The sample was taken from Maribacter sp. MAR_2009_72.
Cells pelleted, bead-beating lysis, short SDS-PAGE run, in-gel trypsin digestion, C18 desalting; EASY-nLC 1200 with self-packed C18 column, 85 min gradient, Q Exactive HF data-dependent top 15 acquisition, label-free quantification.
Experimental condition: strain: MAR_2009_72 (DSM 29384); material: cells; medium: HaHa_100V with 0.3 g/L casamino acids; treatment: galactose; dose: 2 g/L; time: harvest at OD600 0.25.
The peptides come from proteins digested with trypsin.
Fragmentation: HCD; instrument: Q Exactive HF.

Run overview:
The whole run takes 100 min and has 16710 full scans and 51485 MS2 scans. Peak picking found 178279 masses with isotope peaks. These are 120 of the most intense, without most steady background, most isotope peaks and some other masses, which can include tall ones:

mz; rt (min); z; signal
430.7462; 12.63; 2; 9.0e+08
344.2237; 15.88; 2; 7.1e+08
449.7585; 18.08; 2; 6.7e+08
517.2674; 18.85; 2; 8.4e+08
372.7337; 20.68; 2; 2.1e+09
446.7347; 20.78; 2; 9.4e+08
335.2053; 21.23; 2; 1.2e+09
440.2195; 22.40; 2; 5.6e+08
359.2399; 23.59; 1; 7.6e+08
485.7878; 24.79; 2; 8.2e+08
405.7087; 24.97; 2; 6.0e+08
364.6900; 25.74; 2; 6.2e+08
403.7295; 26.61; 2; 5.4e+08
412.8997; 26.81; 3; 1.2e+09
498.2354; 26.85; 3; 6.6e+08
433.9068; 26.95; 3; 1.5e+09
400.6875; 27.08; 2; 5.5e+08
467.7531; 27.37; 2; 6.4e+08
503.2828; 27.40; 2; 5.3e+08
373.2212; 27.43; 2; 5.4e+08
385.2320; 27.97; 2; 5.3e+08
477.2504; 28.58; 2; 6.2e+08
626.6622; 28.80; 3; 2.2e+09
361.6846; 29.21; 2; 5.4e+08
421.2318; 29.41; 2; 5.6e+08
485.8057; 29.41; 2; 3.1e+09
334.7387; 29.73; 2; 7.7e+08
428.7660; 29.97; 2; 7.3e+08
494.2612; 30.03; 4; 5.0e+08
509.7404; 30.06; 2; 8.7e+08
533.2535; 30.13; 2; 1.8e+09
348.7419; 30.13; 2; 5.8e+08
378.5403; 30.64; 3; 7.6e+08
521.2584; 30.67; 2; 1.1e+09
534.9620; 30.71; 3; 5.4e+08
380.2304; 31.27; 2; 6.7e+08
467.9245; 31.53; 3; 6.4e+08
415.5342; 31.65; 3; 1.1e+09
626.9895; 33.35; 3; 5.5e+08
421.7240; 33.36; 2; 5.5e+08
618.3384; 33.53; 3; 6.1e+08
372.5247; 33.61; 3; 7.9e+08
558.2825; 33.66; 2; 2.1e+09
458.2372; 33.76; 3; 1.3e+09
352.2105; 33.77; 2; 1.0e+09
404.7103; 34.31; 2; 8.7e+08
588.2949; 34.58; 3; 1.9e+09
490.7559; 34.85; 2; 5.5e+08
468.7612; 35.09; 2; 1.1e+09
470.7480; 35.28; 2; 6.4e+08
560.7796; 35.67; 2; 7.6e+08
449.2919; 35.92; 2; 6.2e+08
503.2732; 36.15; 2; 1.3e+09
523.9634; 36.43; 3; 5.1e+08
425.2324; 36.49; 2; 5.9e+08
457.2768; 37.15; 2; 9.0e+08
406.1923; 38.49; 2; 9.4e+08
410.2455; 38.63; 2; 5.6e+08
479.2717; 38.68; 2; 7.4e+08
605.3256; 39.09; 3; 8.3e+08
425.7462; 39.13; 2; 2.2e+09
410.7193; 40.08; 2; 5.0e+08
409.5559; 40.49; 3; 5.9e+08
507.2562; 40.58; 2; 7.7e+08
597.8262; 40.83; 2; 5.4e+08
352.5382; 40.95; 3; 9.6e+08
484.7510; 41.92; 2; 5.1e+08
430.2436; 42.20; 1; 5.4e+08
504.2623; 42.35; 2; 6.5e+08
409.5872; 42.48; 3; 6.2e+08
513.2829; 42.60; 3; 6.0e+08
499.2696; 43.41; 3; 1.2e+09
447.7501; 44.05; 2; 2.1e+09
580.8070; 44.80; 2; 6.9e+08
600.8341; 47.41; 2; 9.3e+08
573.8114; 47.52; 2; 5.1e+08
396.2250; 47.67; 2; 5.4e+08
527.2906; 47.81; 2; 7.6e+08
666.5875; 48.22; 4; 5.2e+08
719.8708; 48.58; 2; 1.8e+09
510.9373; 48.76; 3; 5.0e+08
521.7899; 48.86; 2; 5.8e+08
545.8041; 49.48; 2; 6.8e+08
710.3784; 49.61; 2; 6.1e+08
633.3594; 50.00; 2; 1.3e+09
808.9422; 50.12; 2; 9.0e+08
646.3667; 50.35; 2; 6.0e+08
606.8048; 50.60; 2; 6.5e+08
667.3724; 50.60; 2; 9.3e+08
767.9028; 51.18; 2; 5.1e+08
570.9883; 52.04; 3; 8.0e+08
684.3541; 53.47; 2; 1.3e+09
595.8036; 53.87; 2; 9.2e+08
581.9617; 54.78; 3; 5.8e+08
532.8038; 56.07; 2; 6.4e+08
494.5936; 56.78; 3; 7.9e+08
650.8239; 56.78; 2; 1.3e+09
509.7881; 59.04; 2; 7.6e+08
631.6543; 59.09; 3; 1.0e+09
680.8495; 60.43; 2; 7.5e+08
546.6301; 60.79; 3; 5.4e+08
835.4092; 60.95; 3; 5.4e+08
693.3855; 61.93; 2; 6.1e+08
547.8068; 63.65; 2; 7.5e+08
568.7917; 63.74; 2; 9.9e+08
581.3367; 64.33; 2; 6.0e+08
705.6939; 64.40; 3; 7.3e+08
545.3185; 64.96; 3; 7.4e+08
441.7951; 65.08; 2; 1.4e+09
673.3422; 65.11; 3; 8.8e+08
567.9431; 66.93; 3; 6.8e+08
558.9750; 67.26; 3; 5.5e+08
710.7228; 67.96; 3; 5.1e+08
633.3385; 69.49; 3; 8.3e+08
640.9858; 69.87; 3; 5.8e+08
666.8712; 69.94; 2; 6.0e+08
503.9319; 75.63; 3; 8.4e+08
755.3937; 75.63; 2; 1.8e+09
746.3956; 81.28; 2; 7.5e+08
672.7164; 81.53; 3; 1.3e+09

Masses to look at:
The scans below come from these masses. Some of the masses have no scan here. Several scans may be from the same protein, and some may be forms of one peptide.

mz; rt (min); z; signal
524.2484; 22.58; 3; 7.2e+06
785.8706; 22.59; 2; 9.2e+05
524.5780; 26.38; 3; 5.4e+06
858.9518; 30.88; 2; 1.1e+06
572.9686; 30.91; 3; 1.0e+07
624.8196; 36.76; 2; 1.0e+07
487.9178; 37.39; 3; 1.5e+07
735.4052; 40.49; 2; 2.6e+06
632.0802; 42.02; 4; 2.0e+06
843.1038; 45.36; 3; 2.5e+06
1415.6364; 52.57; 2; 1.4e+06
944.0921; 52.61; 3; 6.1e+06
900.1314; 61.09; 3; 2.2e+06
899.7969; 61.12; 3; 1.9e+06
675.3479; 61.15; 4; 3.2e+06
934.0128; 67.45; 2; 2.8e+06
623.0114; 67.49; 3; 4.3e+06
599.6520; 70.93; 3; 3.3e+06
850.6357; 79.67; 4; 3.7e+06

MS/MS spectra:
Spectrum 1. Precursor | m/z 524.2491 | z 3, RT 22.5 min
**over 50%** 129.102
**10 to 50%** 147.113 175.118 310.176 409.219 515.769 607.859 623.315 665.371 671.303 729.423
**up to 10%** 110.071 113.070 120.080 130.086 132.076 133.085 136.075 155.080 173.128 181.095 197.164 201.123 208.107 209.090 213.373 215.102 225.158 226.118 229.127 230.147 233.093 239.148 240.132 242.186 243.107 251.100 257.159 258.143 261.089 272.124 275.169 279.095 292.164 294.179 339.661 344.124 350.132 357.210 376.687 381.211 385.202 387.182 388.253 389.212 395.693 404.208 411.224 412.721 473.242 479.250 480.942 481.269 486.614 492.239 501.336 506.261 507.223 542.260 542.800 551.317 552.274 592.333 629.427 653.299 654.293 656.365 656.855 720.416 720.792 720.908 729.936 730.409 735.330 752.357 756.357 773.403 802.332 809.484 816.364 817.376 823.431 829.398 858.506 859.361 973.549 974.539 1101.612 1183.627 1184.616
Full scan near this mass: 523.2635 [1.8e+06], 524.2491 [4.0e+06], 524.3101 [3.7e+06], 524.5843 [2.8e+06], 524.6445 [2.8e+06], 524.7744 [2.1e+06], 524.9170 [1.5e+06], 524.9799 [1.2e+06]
Peak assignments: y1 +K = 147.113 | y2 +Y = 310.176 | y3 +T = 411.224 | y4 +M = 542.260 | y5 +E = 671.303 | y6 +M = 802.332 | y7 +G = 859.361 | b2 +LK = 242.186 | b7++ = 385.202 | y1-H2O = 129.102 | y1-NH3 = 130.086 | y2-H2O = 292.164 | y5-H2O = 653.299 | y5-NH3 = 654.293 | b2-NH3 = 225.158 | b7-NH3 = 752.357 | b7-NH3++ = 376.687 | imm. Y = 136.075
Best candidate: LKNQNNGMEMTYK
Confidence in the match: very strong
Next best: none in contention

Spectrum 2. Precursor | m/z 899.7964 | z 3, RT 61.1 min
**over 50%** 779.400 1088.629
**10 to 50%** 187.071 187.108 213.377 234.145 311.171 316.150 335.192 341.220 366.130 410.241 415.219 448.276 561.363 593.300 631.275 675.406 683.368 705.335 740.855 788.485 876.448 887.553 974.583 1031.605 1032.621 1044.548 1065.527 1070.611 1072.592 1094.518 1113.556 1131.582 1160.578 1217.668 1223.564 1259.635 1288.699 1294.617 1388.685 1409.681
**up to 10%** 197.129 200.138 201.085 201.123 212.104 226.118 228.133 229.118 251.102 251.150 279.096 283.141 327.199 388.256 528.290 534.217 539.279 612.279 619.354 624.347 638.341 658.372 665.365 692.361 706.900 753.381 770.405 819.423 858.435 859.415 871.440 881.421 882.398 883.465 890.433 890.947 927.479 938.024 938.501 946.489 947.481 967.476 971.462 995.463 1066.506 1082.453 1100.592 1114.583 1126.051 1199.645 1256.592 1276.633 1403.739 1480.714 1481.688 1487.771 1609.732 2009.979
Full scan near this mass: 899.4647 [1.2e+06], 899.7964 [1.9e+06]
Peak assignments: y2 +SK = 234.145 | y3 +T = 335.192 | y4 +I = 448.276 | y5 +I = 561.363 | y6 +N = 675.406 | y7 +L = 788.485 | y8 +V = 887.553 | y9 +S = 974.583 | y10 +G = 1031.605 | y11 +G = 1088.629 | y12 +E = 1217.668 | y13 +A = 1288.699 | y14 +D = 1403.739 | b2 +SV = 187.108 | b3 +E = 316.150 | b4 +V = 415.219 | b6 +IH = 665.365 | b7 +N = 779.400 | b8 +P = 876.448 | b10 +PA = 1044.548 | b11 +S = 1131.582 | b12 +Y = 1294.617 | b13 +D = 1409.681 | b13++ = 705.335 | b14 +A = 1480.714 | b14++ = 740.855 | b15 +E = 1609.732 | y6-NH3 = 658.372 | y11-H2O = 1070.611 | y12-H2O = 1199.645 | b8-H2O = 858.435 | b8-NH3 = 859.415 | b11-H2O = 1113.556 | b12-H2O = 1276.633 | int(DA) = 187.071 | int(LN-CO) = 200.138 | int(AE) = 201.085 | int(VE-CO) = 201.123 | int(NP) = 212.104 | int(LN) = 228.133 | int(VE) = 229.118 | int(SY) = 251.102 | int(IH) = 251.150 | int(YD) = 279.096 | int(LNI) = 341.220 | int(SYD) = 366.130 | int(PASYD) = 534.217 | int(PPASYD) = 631.275
Best candidate: SVEVIHNPPASYDAEGGSVLNIITSK
Confidence in the match: very strong
Next best: none in contention

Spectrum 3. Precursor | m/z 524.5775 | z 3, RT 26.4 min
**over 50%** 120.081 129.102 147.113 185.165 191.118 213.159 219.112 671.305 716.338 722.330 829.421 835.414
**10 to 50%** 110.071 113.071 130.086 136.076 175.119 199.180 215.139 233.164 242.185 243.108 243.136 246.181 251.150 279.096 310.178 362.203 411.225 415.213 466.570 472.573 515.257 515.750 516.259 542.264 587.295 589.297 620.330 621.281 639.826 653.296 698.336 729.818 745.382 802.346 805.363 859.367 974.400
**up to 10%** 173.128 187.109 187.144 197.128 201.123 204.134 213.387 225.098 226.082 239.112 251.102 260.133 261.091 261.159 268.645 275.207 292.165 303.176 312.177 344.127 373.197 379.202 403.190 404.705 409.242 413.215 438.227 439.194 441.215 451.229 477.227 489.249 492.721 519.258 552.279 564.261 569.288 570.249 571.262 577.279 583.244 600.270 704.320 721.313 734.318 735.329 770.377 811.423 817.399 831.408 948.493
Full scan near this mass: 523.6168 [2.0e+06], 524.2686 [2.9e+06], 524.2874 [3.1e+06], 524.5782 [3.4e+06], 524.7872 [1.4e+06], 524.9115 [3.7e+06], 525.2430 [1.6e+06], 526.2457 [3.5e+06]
Compared with scan 1, this peptide measures about 0.99 Da heavier. The peaks in common include scan 1's b2, y1, y2, y3, y4, y5, y6 and y7.
Peak assignments: y1 +K = 147.113 | y2 +Y = 310.178 | y3 +T = 411.225 | y4 +M = 542.264 | y5 +E = 671.305 | y6 +M = 802.346 | y7 +G = 859.367 | y8 +N(+0.98) = 974.400 | y12++ = 729.818 | b2 +LK = 242.185 | b7 = 770.377 | y1-H2O = 129.102 | y1-NH3 = 130.086 | y2-H2O = 292.165 | y5-H2O = 653.296 | y12-NH3++ = 721.313 | imm. Y = 136.076
Best candidate: LKNQNN(+0.98)GMEMTYK
Confidence in the match: strong
Next best: none in contention

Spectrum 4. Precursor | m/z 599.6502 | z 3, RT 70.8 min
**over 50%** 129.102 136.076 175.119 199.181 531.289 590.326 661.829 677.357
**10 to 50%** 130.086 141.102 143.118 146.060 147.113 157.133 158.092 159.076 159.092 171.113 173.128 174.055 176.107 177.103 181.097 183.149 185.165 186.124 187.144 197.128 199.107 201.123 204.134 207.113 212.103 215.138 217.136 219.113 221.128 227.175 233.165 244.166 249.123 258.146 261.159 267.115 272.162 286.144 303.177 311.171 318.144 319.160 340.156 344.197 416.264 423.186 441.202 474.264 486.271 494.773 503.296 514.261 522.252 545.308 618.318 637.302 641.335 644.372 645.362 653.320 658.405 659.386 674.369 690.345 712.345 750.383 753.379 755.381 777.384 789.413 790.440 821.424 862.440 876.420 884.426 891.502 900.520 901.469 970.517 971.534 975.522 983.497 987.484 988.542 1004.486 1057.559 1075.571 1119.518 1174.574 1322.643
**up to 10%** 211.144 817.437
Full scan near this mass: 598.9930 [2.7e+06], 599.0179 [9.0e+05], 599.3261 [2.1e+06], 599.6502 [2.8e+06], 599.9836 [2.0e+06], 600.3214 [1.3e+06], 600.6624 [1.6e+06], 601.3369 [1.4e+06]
Peak assignments: y1 +K = 147.113 | y2 +G = 204.134 | y3 +N(+0.98) = 319.160 | y5 +WL = 618.318 | y6 +H = 755.381 | y7 +E = 884.426 | y8 +V = 983.497 | y11 +PNQ = 1322.643 | y11++ = 661.829 | y12++ +T = 712.345 | b2 +II = 227.175 | y1-H2O = 129.102 | y1-NH3 = 130.086 | y2-H2O = 186.124 | y11-NH3++ = 653.320 | a2 = 199.181 | imm. W = 159.092
Best candidate: IIFTPNQVEHWLN(+0.98)GK
Confidence in the match: very strong
Next best: none in contention

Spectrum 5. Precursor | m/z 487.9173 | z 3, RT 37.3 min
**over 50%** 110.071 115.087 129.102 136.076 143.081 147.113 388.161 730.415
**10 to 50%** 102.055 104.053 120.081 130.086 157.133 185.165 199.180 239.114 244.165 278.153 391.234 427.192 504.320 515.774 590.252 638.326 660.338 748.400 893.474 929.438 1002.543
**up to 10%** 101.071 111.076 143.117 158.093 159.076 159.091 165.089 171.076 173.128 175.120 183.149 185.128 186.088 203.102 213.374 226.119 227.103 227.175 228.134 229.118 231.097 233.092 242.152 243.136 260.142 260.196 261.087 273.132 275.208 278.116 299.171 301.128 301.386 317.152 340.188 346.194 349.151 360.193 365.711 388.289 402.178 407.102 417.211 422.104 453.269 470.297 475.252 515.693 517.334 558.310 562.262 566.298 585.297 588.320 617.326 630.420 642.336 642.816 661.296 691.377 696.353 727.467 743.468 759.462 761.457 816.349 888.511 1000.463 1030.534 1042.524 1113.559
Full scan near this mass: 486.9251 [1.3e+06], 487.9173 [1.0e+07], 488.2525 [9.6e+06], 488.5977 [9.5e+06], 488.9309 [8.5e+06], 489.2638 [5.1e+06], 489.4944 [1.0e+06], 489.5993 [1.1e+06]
Peak assignments: y1 +K = 147.113 | y2 +M = 278.153 | y3 +L = 391.234 | y4 +I = 504.320 | y6 +PE = 730.415 | y6++ = 365.711 | y7 +Y = 893.474 | y8 +H = 1030.534 | y8++ = 515.774 | y9++ +T = 566.298 | y11++ +ST = 660.338 | b2 +AA = 143.081 | y1-H2O = 129.102 | y1-NH3 = 130.086 | y2-H2O = 260.142 | a2 = 115.087 | int(AS) = 159.076 | int(IL-CO) = 199.180 | int(TT) = 203.102 | int(PE) = 227.103 | int(IL) = 227.175 | int(TH) = 239.114 | int(EI) = 243.136 | int(HY-CO) = 273.132 | int(HY) = 301.128 | int(PEI) = 340.188 | int(THY) = 402.178 | int(STTH) = 427.192 | int(PEIL) = 453.269 | imm. E = 102.055 | imm. M = 104.053 | imm. H = 110.071 | imm. Y = 136.076 | imm. H iso1 = 111.076
Best candidate: AASTTHYPEILMK
Confidence in the match: very strong
Next best: none in contention

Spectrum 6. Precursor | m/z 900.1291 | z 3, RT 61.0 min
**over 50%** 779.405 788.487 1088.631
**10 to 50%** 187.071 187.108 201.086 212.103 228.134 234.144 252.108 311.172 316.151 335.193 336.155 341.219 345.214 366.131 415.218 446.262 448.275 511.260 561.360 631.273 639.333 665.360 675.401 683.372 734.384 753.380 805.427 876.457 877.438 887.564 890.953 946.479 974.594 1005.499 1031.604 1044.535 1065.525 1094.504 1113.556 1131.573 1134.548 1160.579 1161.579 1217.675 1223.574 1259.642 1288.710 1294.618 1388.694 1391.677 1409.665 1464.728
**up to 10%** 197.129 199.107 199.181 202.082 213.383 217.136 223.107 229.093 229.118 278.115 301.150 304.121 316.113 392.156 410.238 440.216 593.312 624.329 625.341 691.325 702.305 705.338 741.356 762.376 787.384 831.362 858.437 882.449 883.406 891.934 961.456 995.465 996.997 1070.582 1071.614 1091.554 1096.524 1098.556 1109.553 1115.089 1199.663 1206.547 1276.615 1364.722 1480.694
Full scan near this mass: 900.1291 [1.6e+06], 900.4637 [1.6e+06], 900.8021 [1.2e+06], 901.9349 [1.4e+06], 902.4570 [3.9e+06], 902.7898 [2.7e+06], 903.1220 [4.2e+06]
Peak assignments: y2 +SK = 234.144 | y3 +T = 335.193 | y4 +I = 448.275 | y5 +I = 561.360 | y6 +N = 675.401 | y7 +L = 788.487 | y8 +V = 887.564 | y9 +S = 974.594 | y10 +G = 1031.604 | y11 +G = 1088.631 | y12 +E = 1217.675 | y13 +A = 1288.710 | b2 +SV = 187.108 | b3 +E = 316.151 | b4 +V = 415.218 | b6 +IH = 665.360 | b7 +N = 779.405 | b8 +P = 876.457 | b10 +PA = 1044.535 | b11 +S = 1131.573 | b13 +YD = 1409.665 | b13++ = 705.338 | b14 +A = 1480.694 | y11-NH3 = 1071.614 | y12-H2O = 1199.663 | b7-NH3 = 762.376 | b8-H2O = 858.437 | b11-H2O = 1113.556 | b12-H2O = 1276.615 | int(DA) = 187.071 | int(AE) = 201.086 | int(GGS) = 202.082 | int(NP) = 212.103 | int(LN) = 228.134 | int(VE) = 229.118 | int(HN) = 252.108 | int(GGSV) = 301.150 | int(DAE) = 316.113 | int(LNI) = 341.219 | int(SYD) = 366.131 | int(PPASYD) = 631.273
Best candidate: SVEVIHNPPASYDAEGGSVLNIITSK isolated at M+1
Confidence in the match: very strong
Next best: none in contention

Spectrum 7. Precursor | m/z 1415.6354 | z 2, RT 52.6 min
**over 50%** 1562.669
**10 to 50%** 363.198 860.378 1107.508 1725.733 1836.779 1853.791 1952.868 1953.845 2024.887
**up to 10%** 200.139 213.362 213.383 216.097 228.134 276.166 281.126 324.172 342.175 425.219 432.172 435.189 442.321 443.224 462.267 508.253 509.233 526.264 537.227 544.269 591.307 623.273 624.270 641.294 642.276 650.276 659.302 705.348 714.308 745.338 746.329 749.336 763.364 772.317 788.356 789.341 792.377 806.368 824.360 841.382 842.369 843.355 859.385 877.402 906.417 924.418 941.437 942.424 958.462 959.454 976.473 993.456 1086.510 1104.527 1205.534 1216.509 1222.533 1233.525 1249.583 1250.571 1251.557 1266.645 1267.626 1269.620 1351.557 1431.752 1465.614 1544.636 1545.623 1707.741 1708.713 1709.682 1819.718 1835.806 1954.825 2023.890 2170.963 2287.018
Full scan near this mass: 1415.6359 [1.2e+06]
Peak assignments: y2 +TR = 276.166 | y3 +S = 363.198 | y4 +V = 462.267 | y5 +E = 591.307 | y6 +N = 705.348 | y7 +S = 792.377 | y8 +N = 906.417 | y9 +S = 993.456 | y10 +N = 1107.508 | y11 +D = 1222.533 | y12 +E = 1351.557 | y13 +N = 1465.614 | y14 +P = 1562.669 | y15 +Y = 1725.733 | y16 +Q = 1853.791 | y17 +V = 1952.868 | y18 +A = 2023.890 | y19 +F = 2170.963 | b2 +NL = 228.134 | b3 +N = 342.175 | b4 +T = 443.224 | b5 +T = 544.269 | b6 +D = 659.302 | b7 +F = 806.368 | b8 +A = 877.402 | b9 +V = 976.473 | b10 +Q = 1104.527 | b16 = 1836.779 | y14-H2O = 1544.636 | y14-NH3 = 1545.623 | y15-H2O = 1707.741 | y15-NH3 = 1708.713 | y16-H2O = 1835.806 | b3-H2O = 324.172 | b4-H2O = 425.219 | b5-H2O = 526.264 | b6-H2O = 641.294 | b6-NH3 = 642.276 | b7-H2O = 788.356 | b7-NH3 = 789.341 | b8-H2O = 859.385 | b8-NH3 = 860.378 | b9-H2O = 958.462 | b9-NH3 = 959.454 | b10-H2O = 1086.510 | b11-H2O = 1249.583 | b11-NH3 = 1250.571 | a2 = 200.139 | int(NT) = 216.097 | int(NTTD) = 432.172 | int(TDFA) = 435.189 | y18 iso1 = 2024.887
Best candidate: NLNTTDFAVQYPNEDNSNSNEVSTR isolated at M+1
Confidence in the match: very strong
Next best: none in contention

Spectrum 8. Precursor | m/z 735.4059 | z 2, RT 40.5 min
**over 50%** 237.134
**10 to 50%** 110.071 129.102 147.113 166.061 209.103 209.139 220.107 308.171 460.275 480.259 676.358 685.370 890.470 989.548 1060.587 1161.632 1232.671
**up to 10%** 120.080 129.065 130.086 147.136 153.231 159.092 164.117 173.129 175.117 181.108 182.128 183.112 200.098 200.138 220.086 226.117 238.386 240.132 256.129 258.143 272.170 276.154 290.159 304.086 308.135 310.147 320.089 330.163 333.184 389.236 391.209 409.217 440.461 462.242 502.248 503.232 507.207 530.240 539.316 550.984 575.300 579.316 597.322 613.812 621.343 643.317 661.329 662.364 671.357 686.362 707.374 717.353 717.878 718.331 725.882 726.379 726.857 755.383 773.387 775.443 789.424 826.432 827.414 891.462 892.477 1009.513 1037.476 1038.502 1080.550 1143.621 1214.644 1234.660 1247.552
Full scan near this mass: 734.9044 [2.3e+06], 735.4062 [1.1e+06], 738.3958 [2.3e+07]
Peak assignments: y1 +K = 147.113 | y2 +E = 276.154 | y3 +L = 389.236 | y4 +A = 460.275 | y5 +D = 575.300 | y6 +T = 676.358 | y7 +L = 789.424 | y8 +T = 890.470 | y9 +V = 989.548 | y10 +A = 1060.587 | y11 +T = 1161.632 | y12 +A = 1232.671 | y13++ +H = 685.370 | b2 +VH = 237.134 | b3 +A = 308.171 | b4 +T = 409.217 | b5 +A = 480.259 | b6 +V = 579.316 | b10 = 1009.513 | b11 +A = 1080.550 | b12++ +L = 597.322 | y1-H2O = 129.102 | y1-NH3 = 130.086 | y2-H2O = 258.143 | y11-H2O = 1143.621 | y12-H2O = 1214.644 | b3-H2O = 290.159 | b4-H2O = 391.209 | b5-H2O = 462.242 | b7-H2O = 662.364 | b8-H2O = 775.443 | a2 = 209.139 | p-NH3++ = 726.379 | int(HA-CO) = 181.108 | int(HA) = 209.103 | int(LTD) = 330.163 | imm. H = 110.071
Best candidate: VHATAVTLTDALEK isolated at M+1
Confidence in the match: very strong
Next best: none in contention

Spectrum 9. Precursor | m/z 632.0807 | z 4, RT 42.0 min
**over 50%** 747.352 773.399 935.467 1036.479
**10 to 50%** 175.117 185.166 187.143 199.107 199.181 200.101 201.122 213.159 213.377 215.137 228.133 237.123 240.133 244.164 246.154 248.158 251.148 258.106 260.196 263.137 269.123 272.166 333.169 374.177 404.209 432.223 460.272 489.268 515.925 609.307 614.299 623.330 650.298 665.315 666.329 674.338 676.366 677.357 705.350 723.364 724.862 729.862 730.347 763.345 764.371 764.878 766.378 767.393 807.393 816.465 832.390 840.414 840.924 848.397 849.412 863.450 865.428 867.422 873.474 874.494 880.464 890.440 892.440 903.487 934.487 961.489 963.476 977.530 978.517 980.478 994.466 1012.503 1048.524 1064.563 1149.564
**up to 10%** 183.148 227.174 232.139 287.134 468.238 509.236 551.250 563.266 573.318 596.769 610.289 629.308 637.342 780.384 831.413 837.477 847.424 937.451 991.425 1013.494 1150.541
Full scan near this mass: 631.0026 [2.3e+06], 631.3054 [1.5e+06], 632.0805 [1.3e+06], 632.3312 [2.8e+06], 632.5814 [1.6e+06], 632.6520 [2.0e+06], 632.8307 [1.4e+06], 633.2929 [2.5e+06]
Peak assignments: y2 +TK = 248.158 | y5 +FQ(+0.98)L = 637.342 | y6 +E = 766.378 | y7 +P = 863.450 | y7++ = 432.223 | y8 +A = 934.487 | y12++ = 674.338 | y13++ +T = 724.862 | y14++ +P = 773.399 | y14+++ = 515.925 | y16++ +SL = 873.474 | b5 = 509.236 | b6 +T = 610.289 | b8 +IG = 780.384 | b9 +S = 867.422 | b18++ = 880.464 | y14-NH3++ = 764.878 | b7-H2O = 705.350 | b9-H2O = 849.412 | b10-NH3 = 963.476 | b14-H2O++ = 666.329 | b15-H2O++ = 723.364
Best candidate: GNTVHTIGSLPTNGNKAPEFQ(+0.98)LTK
Confidence in the match: strong
Next best: none in contention

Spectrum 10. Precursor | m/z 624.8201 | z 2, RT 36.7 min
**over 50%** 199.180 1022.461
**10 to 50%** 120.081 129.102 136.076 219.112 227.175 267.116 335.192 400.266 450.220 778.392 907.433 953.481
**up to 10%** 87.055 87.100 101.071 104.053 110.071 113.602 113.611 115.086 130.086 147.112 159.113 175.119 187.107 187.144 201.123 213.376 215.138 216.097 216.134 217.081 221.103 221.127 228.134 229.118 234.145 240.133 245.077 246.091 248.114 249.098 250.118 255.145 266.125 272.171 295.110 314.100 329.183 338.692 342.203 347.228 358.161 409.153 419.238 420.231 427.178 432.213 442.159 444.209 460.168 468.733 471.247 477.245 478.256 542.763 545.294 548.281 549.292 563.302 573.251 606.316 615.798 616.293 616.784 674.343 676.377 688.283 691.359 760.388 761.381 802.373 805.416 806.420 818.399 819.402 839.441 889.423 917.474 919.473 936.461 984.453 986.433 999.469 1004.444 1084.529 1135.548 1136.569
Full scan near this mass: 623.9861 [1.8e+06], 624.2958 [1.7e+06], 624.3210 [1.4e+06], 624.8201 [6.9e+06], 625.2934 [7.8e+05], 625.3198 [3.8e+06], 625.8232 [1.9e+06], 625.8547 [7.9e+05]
Peak assignments: y1 +K = 147.112 | y2 +S = 234.145 | y3 +T = 335.192 | y4 +D = 450.220 | y5 +L = 563.302 | y6 +Q = 691.359 | y7 +S = 778.392 | y8 +E = 907.433 | y9 +D = 1022.461 | y10 +I = 1135.548 | b2 +LI = 227.175 | b3 +D = 342.203 | b4 +E = 471.247 | y1-H2O = 129.102 | y1-NH3 = 130.086 | y2-H2O = 216.134 | y4-H2O = 432.213 | y5-H2O = 545.294 | y6-NH3 = 674.343 | y7-H2O = 760.388 | y8-H2O = 889.423 | y9-H2O = 1004.444 | a2 = 199.180 | int(ID-CO) = 201.123 | int(SQ) = 216.097 | int(ES) = 217.081 | int(ID) = 229.118 | int(DE) = 245.077 | int(SQL) = 329.183 | int(IDE) = 358.161 | int(SQLD) = 444.209 | int(DESQ) = 460.168 | imm. Q = 101.071
Best candidate: LIDESQLDTSK
Confidence in the match: moderate
Next best: IIDESQLDTSK (very weak)
Mass alone cannot separate the I and L versions.

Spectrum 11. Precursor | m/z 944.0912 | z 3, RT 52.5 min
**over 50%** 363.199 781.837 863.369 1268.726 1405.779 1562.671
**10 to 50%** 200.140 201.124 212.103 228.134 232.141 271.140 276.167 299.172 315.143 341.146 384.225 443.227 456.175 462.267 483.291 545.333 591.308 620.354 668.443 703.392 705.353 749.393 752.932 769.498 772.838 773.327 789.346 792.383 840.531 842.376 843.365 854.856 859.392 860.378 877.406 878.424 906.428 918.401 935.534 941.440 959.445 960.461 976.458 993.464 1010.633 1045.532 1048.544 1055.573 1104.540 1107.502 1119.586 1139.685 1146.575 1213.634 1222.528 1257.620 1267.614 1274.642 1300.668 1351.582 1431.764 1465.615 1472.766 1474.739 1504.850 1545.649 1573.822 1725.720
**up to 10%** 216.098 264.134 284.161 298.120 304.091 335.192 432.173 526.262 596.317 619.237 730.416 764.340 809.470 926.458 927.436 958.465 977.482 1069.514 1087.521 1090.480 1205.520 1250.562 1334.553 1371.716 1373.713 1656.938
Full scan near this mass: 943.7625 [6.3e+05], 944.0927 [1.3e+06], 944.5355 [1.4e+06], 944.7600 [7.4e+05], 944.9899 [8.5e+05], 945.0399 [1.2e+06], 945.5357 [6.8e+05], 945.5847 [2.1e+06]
Peak assignments: y2 +TR = 276.167 | y3 +S = 363.199 | y4 +V = 462.267 | y5 +E = 591.308 | y6 +N = 705.353 | y7 +S = 792.383 | y8 +N = 906.428 | y9 +S = 993.464 | y10 +N = 1107.502 | y11 +D = 1222.528 | y12 +E = 1351.582 | y13 +N = 1465.615 | y14 +P = 1562.671 | y14++ = 781.837 | y15 +Y = 1725.720 | y15++ = 863.369 | b2 +NL = 228.134 | b4 +NT = 443.227 | b8 = 877.406 | b10 +VQ = 1104.540 | y10-NH3 = 1090.480 | y12-NH3 = 1334.553 | y14-NH3 = 1545.649 | y14-H2O++ = 772.838 | y14-NH3++ = 773.327 | y15-NH3++ = 854.856 | y16-H2O++ = 918.401 | b5-H2O = 526.262 | b7-NH3 = 789.346 | b8-H2O = 859.392 | b8-NH3 = 860.378 | b9-H2O = 958.465 | b9-NH3 = 959.445 | b11-NH3 = 1250.562 | a2 = 200.140 | int(PN) = 212.103 | int(NT) = 216.098 | int(AVQ) = 299.172 | int(PNE) = 341.146 | int(NTTD) = 432.173 | int(PNED) = 456.175
Best candidate: NLNTTDFAVQYPNEDNSNSNEVSTR isolated at M+1
Confidence in the match: very strong
Next best: none in contention

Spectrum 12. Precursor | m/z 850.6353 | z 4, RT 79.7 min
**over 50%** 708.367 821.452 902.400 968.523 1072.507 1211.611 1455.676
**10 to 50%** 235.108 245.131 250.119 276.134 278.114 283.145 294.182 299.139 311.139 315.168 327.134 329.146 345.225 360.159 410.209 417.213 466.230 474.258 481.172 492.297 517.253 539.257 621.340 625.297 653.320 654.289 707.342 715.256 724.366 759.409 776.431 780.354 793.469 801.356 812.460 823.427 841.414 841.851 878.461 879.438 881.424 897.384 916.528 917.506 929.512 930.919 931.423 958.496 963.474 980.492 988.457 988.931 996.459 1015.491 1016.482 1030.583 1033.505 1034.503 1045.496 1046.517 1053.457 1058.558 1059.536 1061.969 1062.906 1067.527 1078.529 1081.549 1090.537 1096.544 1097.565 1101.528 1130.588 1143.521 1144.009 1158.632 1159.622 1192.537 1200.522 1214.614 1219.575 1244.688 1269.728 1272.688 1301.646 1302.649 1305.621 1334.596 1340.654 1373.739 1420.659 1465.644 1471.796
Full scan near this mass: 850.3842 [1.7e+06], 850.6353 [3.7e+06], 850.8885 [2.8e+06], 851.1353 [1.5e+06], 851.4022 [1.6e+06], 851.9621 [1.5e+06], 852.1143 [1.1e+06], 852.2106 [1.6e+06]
Peak assignments: y2 +FK = 294.182 | y7 = 963.474 | y9 +ND = 1192.537 | y10 +I = 1305.621 | y10++ = 653.320 | y11 +D = 1420.659 | y14++ +YNY = 930.919 | y16++ +FD = 1061.969 | y18++ +NY = 1200.522 | b3 +TNV = 315.168 | b5 +FY = 625.297 | b6 +V = 724.366 | y4-NH3 = 539.257 | y16-NH3++ = 1053.457 | b6-NH3 = 707.342 | y14++ iso1 = 931.423
Best candidate: TNVFYVFQNYFDYNYDINDNHRFDFK isolated at M+1
Confidence in the match: strong
Next best: none in contention

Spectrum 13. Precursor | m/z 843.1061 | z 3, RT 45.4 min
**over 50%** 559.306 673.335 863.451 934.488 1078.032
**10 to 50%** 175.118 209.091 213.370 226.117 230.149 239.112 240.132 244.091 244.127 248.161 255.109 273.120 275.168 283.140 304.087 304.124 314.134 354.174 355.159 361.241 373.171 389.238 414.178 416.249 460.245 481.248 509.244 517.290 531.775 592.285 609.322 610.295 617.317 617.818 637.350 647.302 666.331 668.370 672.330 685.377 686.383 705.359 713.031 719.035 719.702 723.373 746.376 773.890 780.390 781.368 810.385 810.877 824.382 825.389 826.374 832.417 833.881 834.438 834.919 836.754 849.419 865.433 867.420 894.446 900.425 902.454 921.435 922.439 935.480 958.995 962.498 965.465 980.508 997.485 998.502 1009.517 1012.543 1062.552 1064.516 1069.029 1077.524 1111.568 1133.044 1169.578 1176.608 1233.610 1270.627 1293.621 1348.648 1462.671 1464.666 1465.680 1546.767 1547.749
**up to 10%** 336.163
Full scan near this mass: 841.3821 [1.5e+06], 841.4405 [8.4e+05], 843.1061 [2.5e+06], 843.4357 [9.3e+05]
Peak assignments: y2 +TK = 248.161 | y3 +L = 361.241 | y5 +FQ(+0.98) = 637.350 | y7 +PE = 863.451 | y8 +A = 934.488 | y10 +NK = 1176.608 | y11++ +G = 617.317 | b3 +GNT = 273.120 | b5 +VH = 509.244 | b6 +T = 610.295 | b7 +I = 723.373 | b8 +G = 780.390 | b9 +S = 867.420 | b10 +L = 980.508 | y2-H2O = 230.149 | y20-NH3++ = 1069.029 | b3-H2O = 255.109 | b4-H2O = 354.174 | b4-NH3 = 355.159 | b6-H2O = 592.285 | b7-H2O = 705.359 | b9-H2O = 849.419 | b10-H2O = 962.498 | b14-H2O++ = 666.331 | b20-H2O++ = 1009.517 | a5 = 481.248 | p-NH3+++ = 836.754 | y11++ iso1 = 617.818
Best candidate: GNTVHTIGSLPTNGNKAPEFQ(+0.98)LTK isolated at M+2
Confidence in the match: strong
Next best: none in contention

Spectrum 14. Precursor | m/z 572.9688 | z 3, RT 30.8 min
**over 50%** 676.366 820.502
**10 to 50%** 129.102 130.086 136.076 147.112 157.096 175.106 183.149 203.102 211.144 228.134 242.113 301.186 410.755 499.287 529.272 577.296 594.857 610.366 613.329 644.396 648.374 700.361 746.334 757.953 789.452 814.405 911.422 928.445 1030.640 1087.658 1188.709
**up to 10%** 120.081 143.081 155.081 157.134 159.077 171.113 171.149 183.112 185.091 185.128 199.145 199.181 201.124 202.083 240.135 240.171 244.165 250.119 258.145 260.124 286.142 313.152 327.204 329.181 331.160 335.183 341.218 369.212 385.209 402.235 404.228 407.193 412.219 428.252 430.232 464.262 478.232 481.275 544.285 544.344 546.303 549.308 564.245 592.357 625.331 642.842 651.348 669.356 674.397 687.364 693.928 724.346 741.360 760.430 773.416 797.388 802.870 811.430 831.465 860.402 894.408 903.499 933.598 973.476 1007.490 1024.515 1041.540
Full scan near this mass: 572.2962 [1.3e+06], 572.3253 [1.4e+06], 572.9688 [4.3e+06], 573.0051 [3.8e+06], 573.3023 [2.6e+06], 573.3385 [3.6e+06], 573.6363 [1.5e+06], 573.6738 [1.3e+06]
Peak assignments: y1 +K = 147.112 | y2 +P = 244.165 | y3 +G = 301.186 | y4 +T = 402.235 | y5 +P = 499.287 | y6 +N = 613.329 | y7 +S = 700.361 | y8 +N = 814.405 | y9 +N = 928.445 | y10 +L = 1041.540 | b3 +KYD = 407.193 | b4 +A = 478.232 | b5 +V = 577.296 | b6 +V = 676.366 | b7 +L = 789.452 | b8 +N = 903.499 | y1-H2O = 129.102 | y1-NH3 = 130.086 | y4-NH3 = 385.209 | y5-H2O = 481.275 | y9-NH3 = 911.422 | a6 = 648.374 | int(DAV) = 286.142 | int(NPT) = 313.152 | int(VLN) = 327.204 | imm. Y = 136.076
Best candidate: KYDAVVLNNSNPTGPK
Confidence in the match: very strong
Next best: none in contention
Further peaks fit a co-eluting peptide: TTGAVVTGPIPLPTHKK [z=3] - b2 = 203.102 | b3 = 260.124 | b4 = 331.160 | b5 = 430.232 | y5 = 610.366 | b8 = 687.364 | y7 = 820.502 | y9 = 1030.640 | y10 = 1087.658 | y11 = 1188.709

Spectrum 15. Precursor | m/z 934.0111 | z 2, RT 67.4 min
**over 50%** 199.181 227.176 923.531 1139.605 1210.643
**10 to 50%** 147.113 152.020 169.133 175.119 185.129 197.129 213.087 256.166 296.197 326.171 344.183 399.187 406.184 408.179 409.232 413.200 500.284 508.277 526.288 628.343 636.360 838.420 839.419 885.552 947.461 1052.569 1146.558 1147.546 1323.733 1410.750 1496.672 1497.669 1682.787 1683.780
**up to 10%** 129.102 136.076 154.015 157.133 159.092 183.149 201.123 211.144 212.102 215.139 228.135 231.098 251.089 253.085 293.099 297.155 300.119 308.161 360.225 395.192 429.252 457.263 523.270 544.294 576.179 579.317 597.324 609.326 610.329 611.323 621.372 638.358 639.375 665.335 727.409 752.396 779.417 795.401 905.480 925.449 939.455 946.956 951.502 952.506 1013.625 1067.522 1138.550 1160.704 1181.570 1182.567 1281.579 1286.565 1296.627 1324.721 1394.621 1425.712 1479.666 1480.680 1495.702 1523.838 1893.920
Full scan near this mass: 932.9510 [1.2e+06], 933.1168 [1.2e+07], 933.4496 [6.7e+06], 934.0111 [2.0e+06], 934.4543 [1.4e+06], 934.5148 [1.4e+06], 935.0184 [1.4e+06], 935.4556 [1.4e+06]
Peak assignments: y1 +R = 175.119 | y4 +PLD = 500.284 | y5 +Q = 628.343 | y6 +V = 727.409 | y8 +PV = 923.531 | y9 +E = 1052.569 | y10 +S = 1139.605 | y11 +A = 1210.643 | y12 +I = 1323.733 | y13 +S = 1410.750 | y14 +L = 1523.838 | b2 +ET = 231.098 | b3 +I = 344.183 | b4 +L = 457.263 | b5 +S = 544.294 | y5-H2O = 610.329 | b2-H2O = 213.087 | b3-H2O = 326.171 | b5-H2O = 526.288 | b6-H2O = 639.375 | int(PVV) = 296.197 | int(SEPV) = 413.200
Best candidate: ETILSIASEPVVQPLDR
Confidence in the match: very strong
Next best: none in contention

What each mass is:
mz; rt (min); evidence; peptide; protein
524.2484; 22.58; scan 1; LKNQNNGMEMTYK; greA
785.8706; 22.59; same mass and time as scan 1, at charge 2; LKNQNNGMEMTYK; greA
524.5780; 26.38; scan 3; LKNQNN(+0.98)GMEMTYK; greA
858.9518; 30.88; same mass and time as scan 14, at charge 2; KYDAVVLNNSNPTGPK; -
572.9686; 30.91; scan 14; KYDAVVLNNSNPTGPK; -
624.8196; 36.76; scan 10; LIDESQLDTSK (I or L uncertain); greA
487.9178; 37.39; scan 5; AASTTHYPEILMK; -
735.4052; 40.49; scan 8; VHATAVTLTDALEK isolated at M+1; -
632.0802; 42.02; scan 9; GNTVHTIGSLPTNGNKAPEFQ(+0.98)LTK; -
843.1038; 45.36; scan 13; GNTVHTIGSLPTNGNKAPEFQ(+0.98)LTK isolated at M+2; -
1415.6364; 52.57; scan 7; NLNTTDFAVQYPNEDNSNSNEVSTR isolated at M+1; -
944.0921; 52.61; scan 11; NLNTTDFAVQYPNEDNSNSNEVSTR isolated at M+1; -
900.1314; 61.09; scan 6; SVEVIHNPPASYDAEGGSVLNIITSK isolated at M+1; -
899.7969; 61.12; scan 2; SVEVIHNPPASYDAEGGSVLNIITSK; -
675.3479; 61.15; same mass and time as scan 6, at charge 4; SVEVIHNPPASYDAEGGSVLNIITSK isolated at M+1; -
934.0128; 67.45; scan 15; ETILSIASEPVVQPLDR; -
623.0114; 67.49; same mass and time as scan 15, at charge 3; ETILSIASEPVVQPLDR; -
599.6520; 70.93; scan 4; IIFTPNQVEHWLN(+0.98)GK; -
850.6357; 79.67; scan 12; TNVFYVFQNYFDYNYDINDNHRFDFK isolated at M+1; -

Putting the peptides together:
- Scans 1, 3 and 10: 2 peptides of Transcription elongation factor GreA (greA, A0A1H4K8V8, Maribacter dokdonensis). These scans cover residues 75-85 and 94-106 of its 158 residues.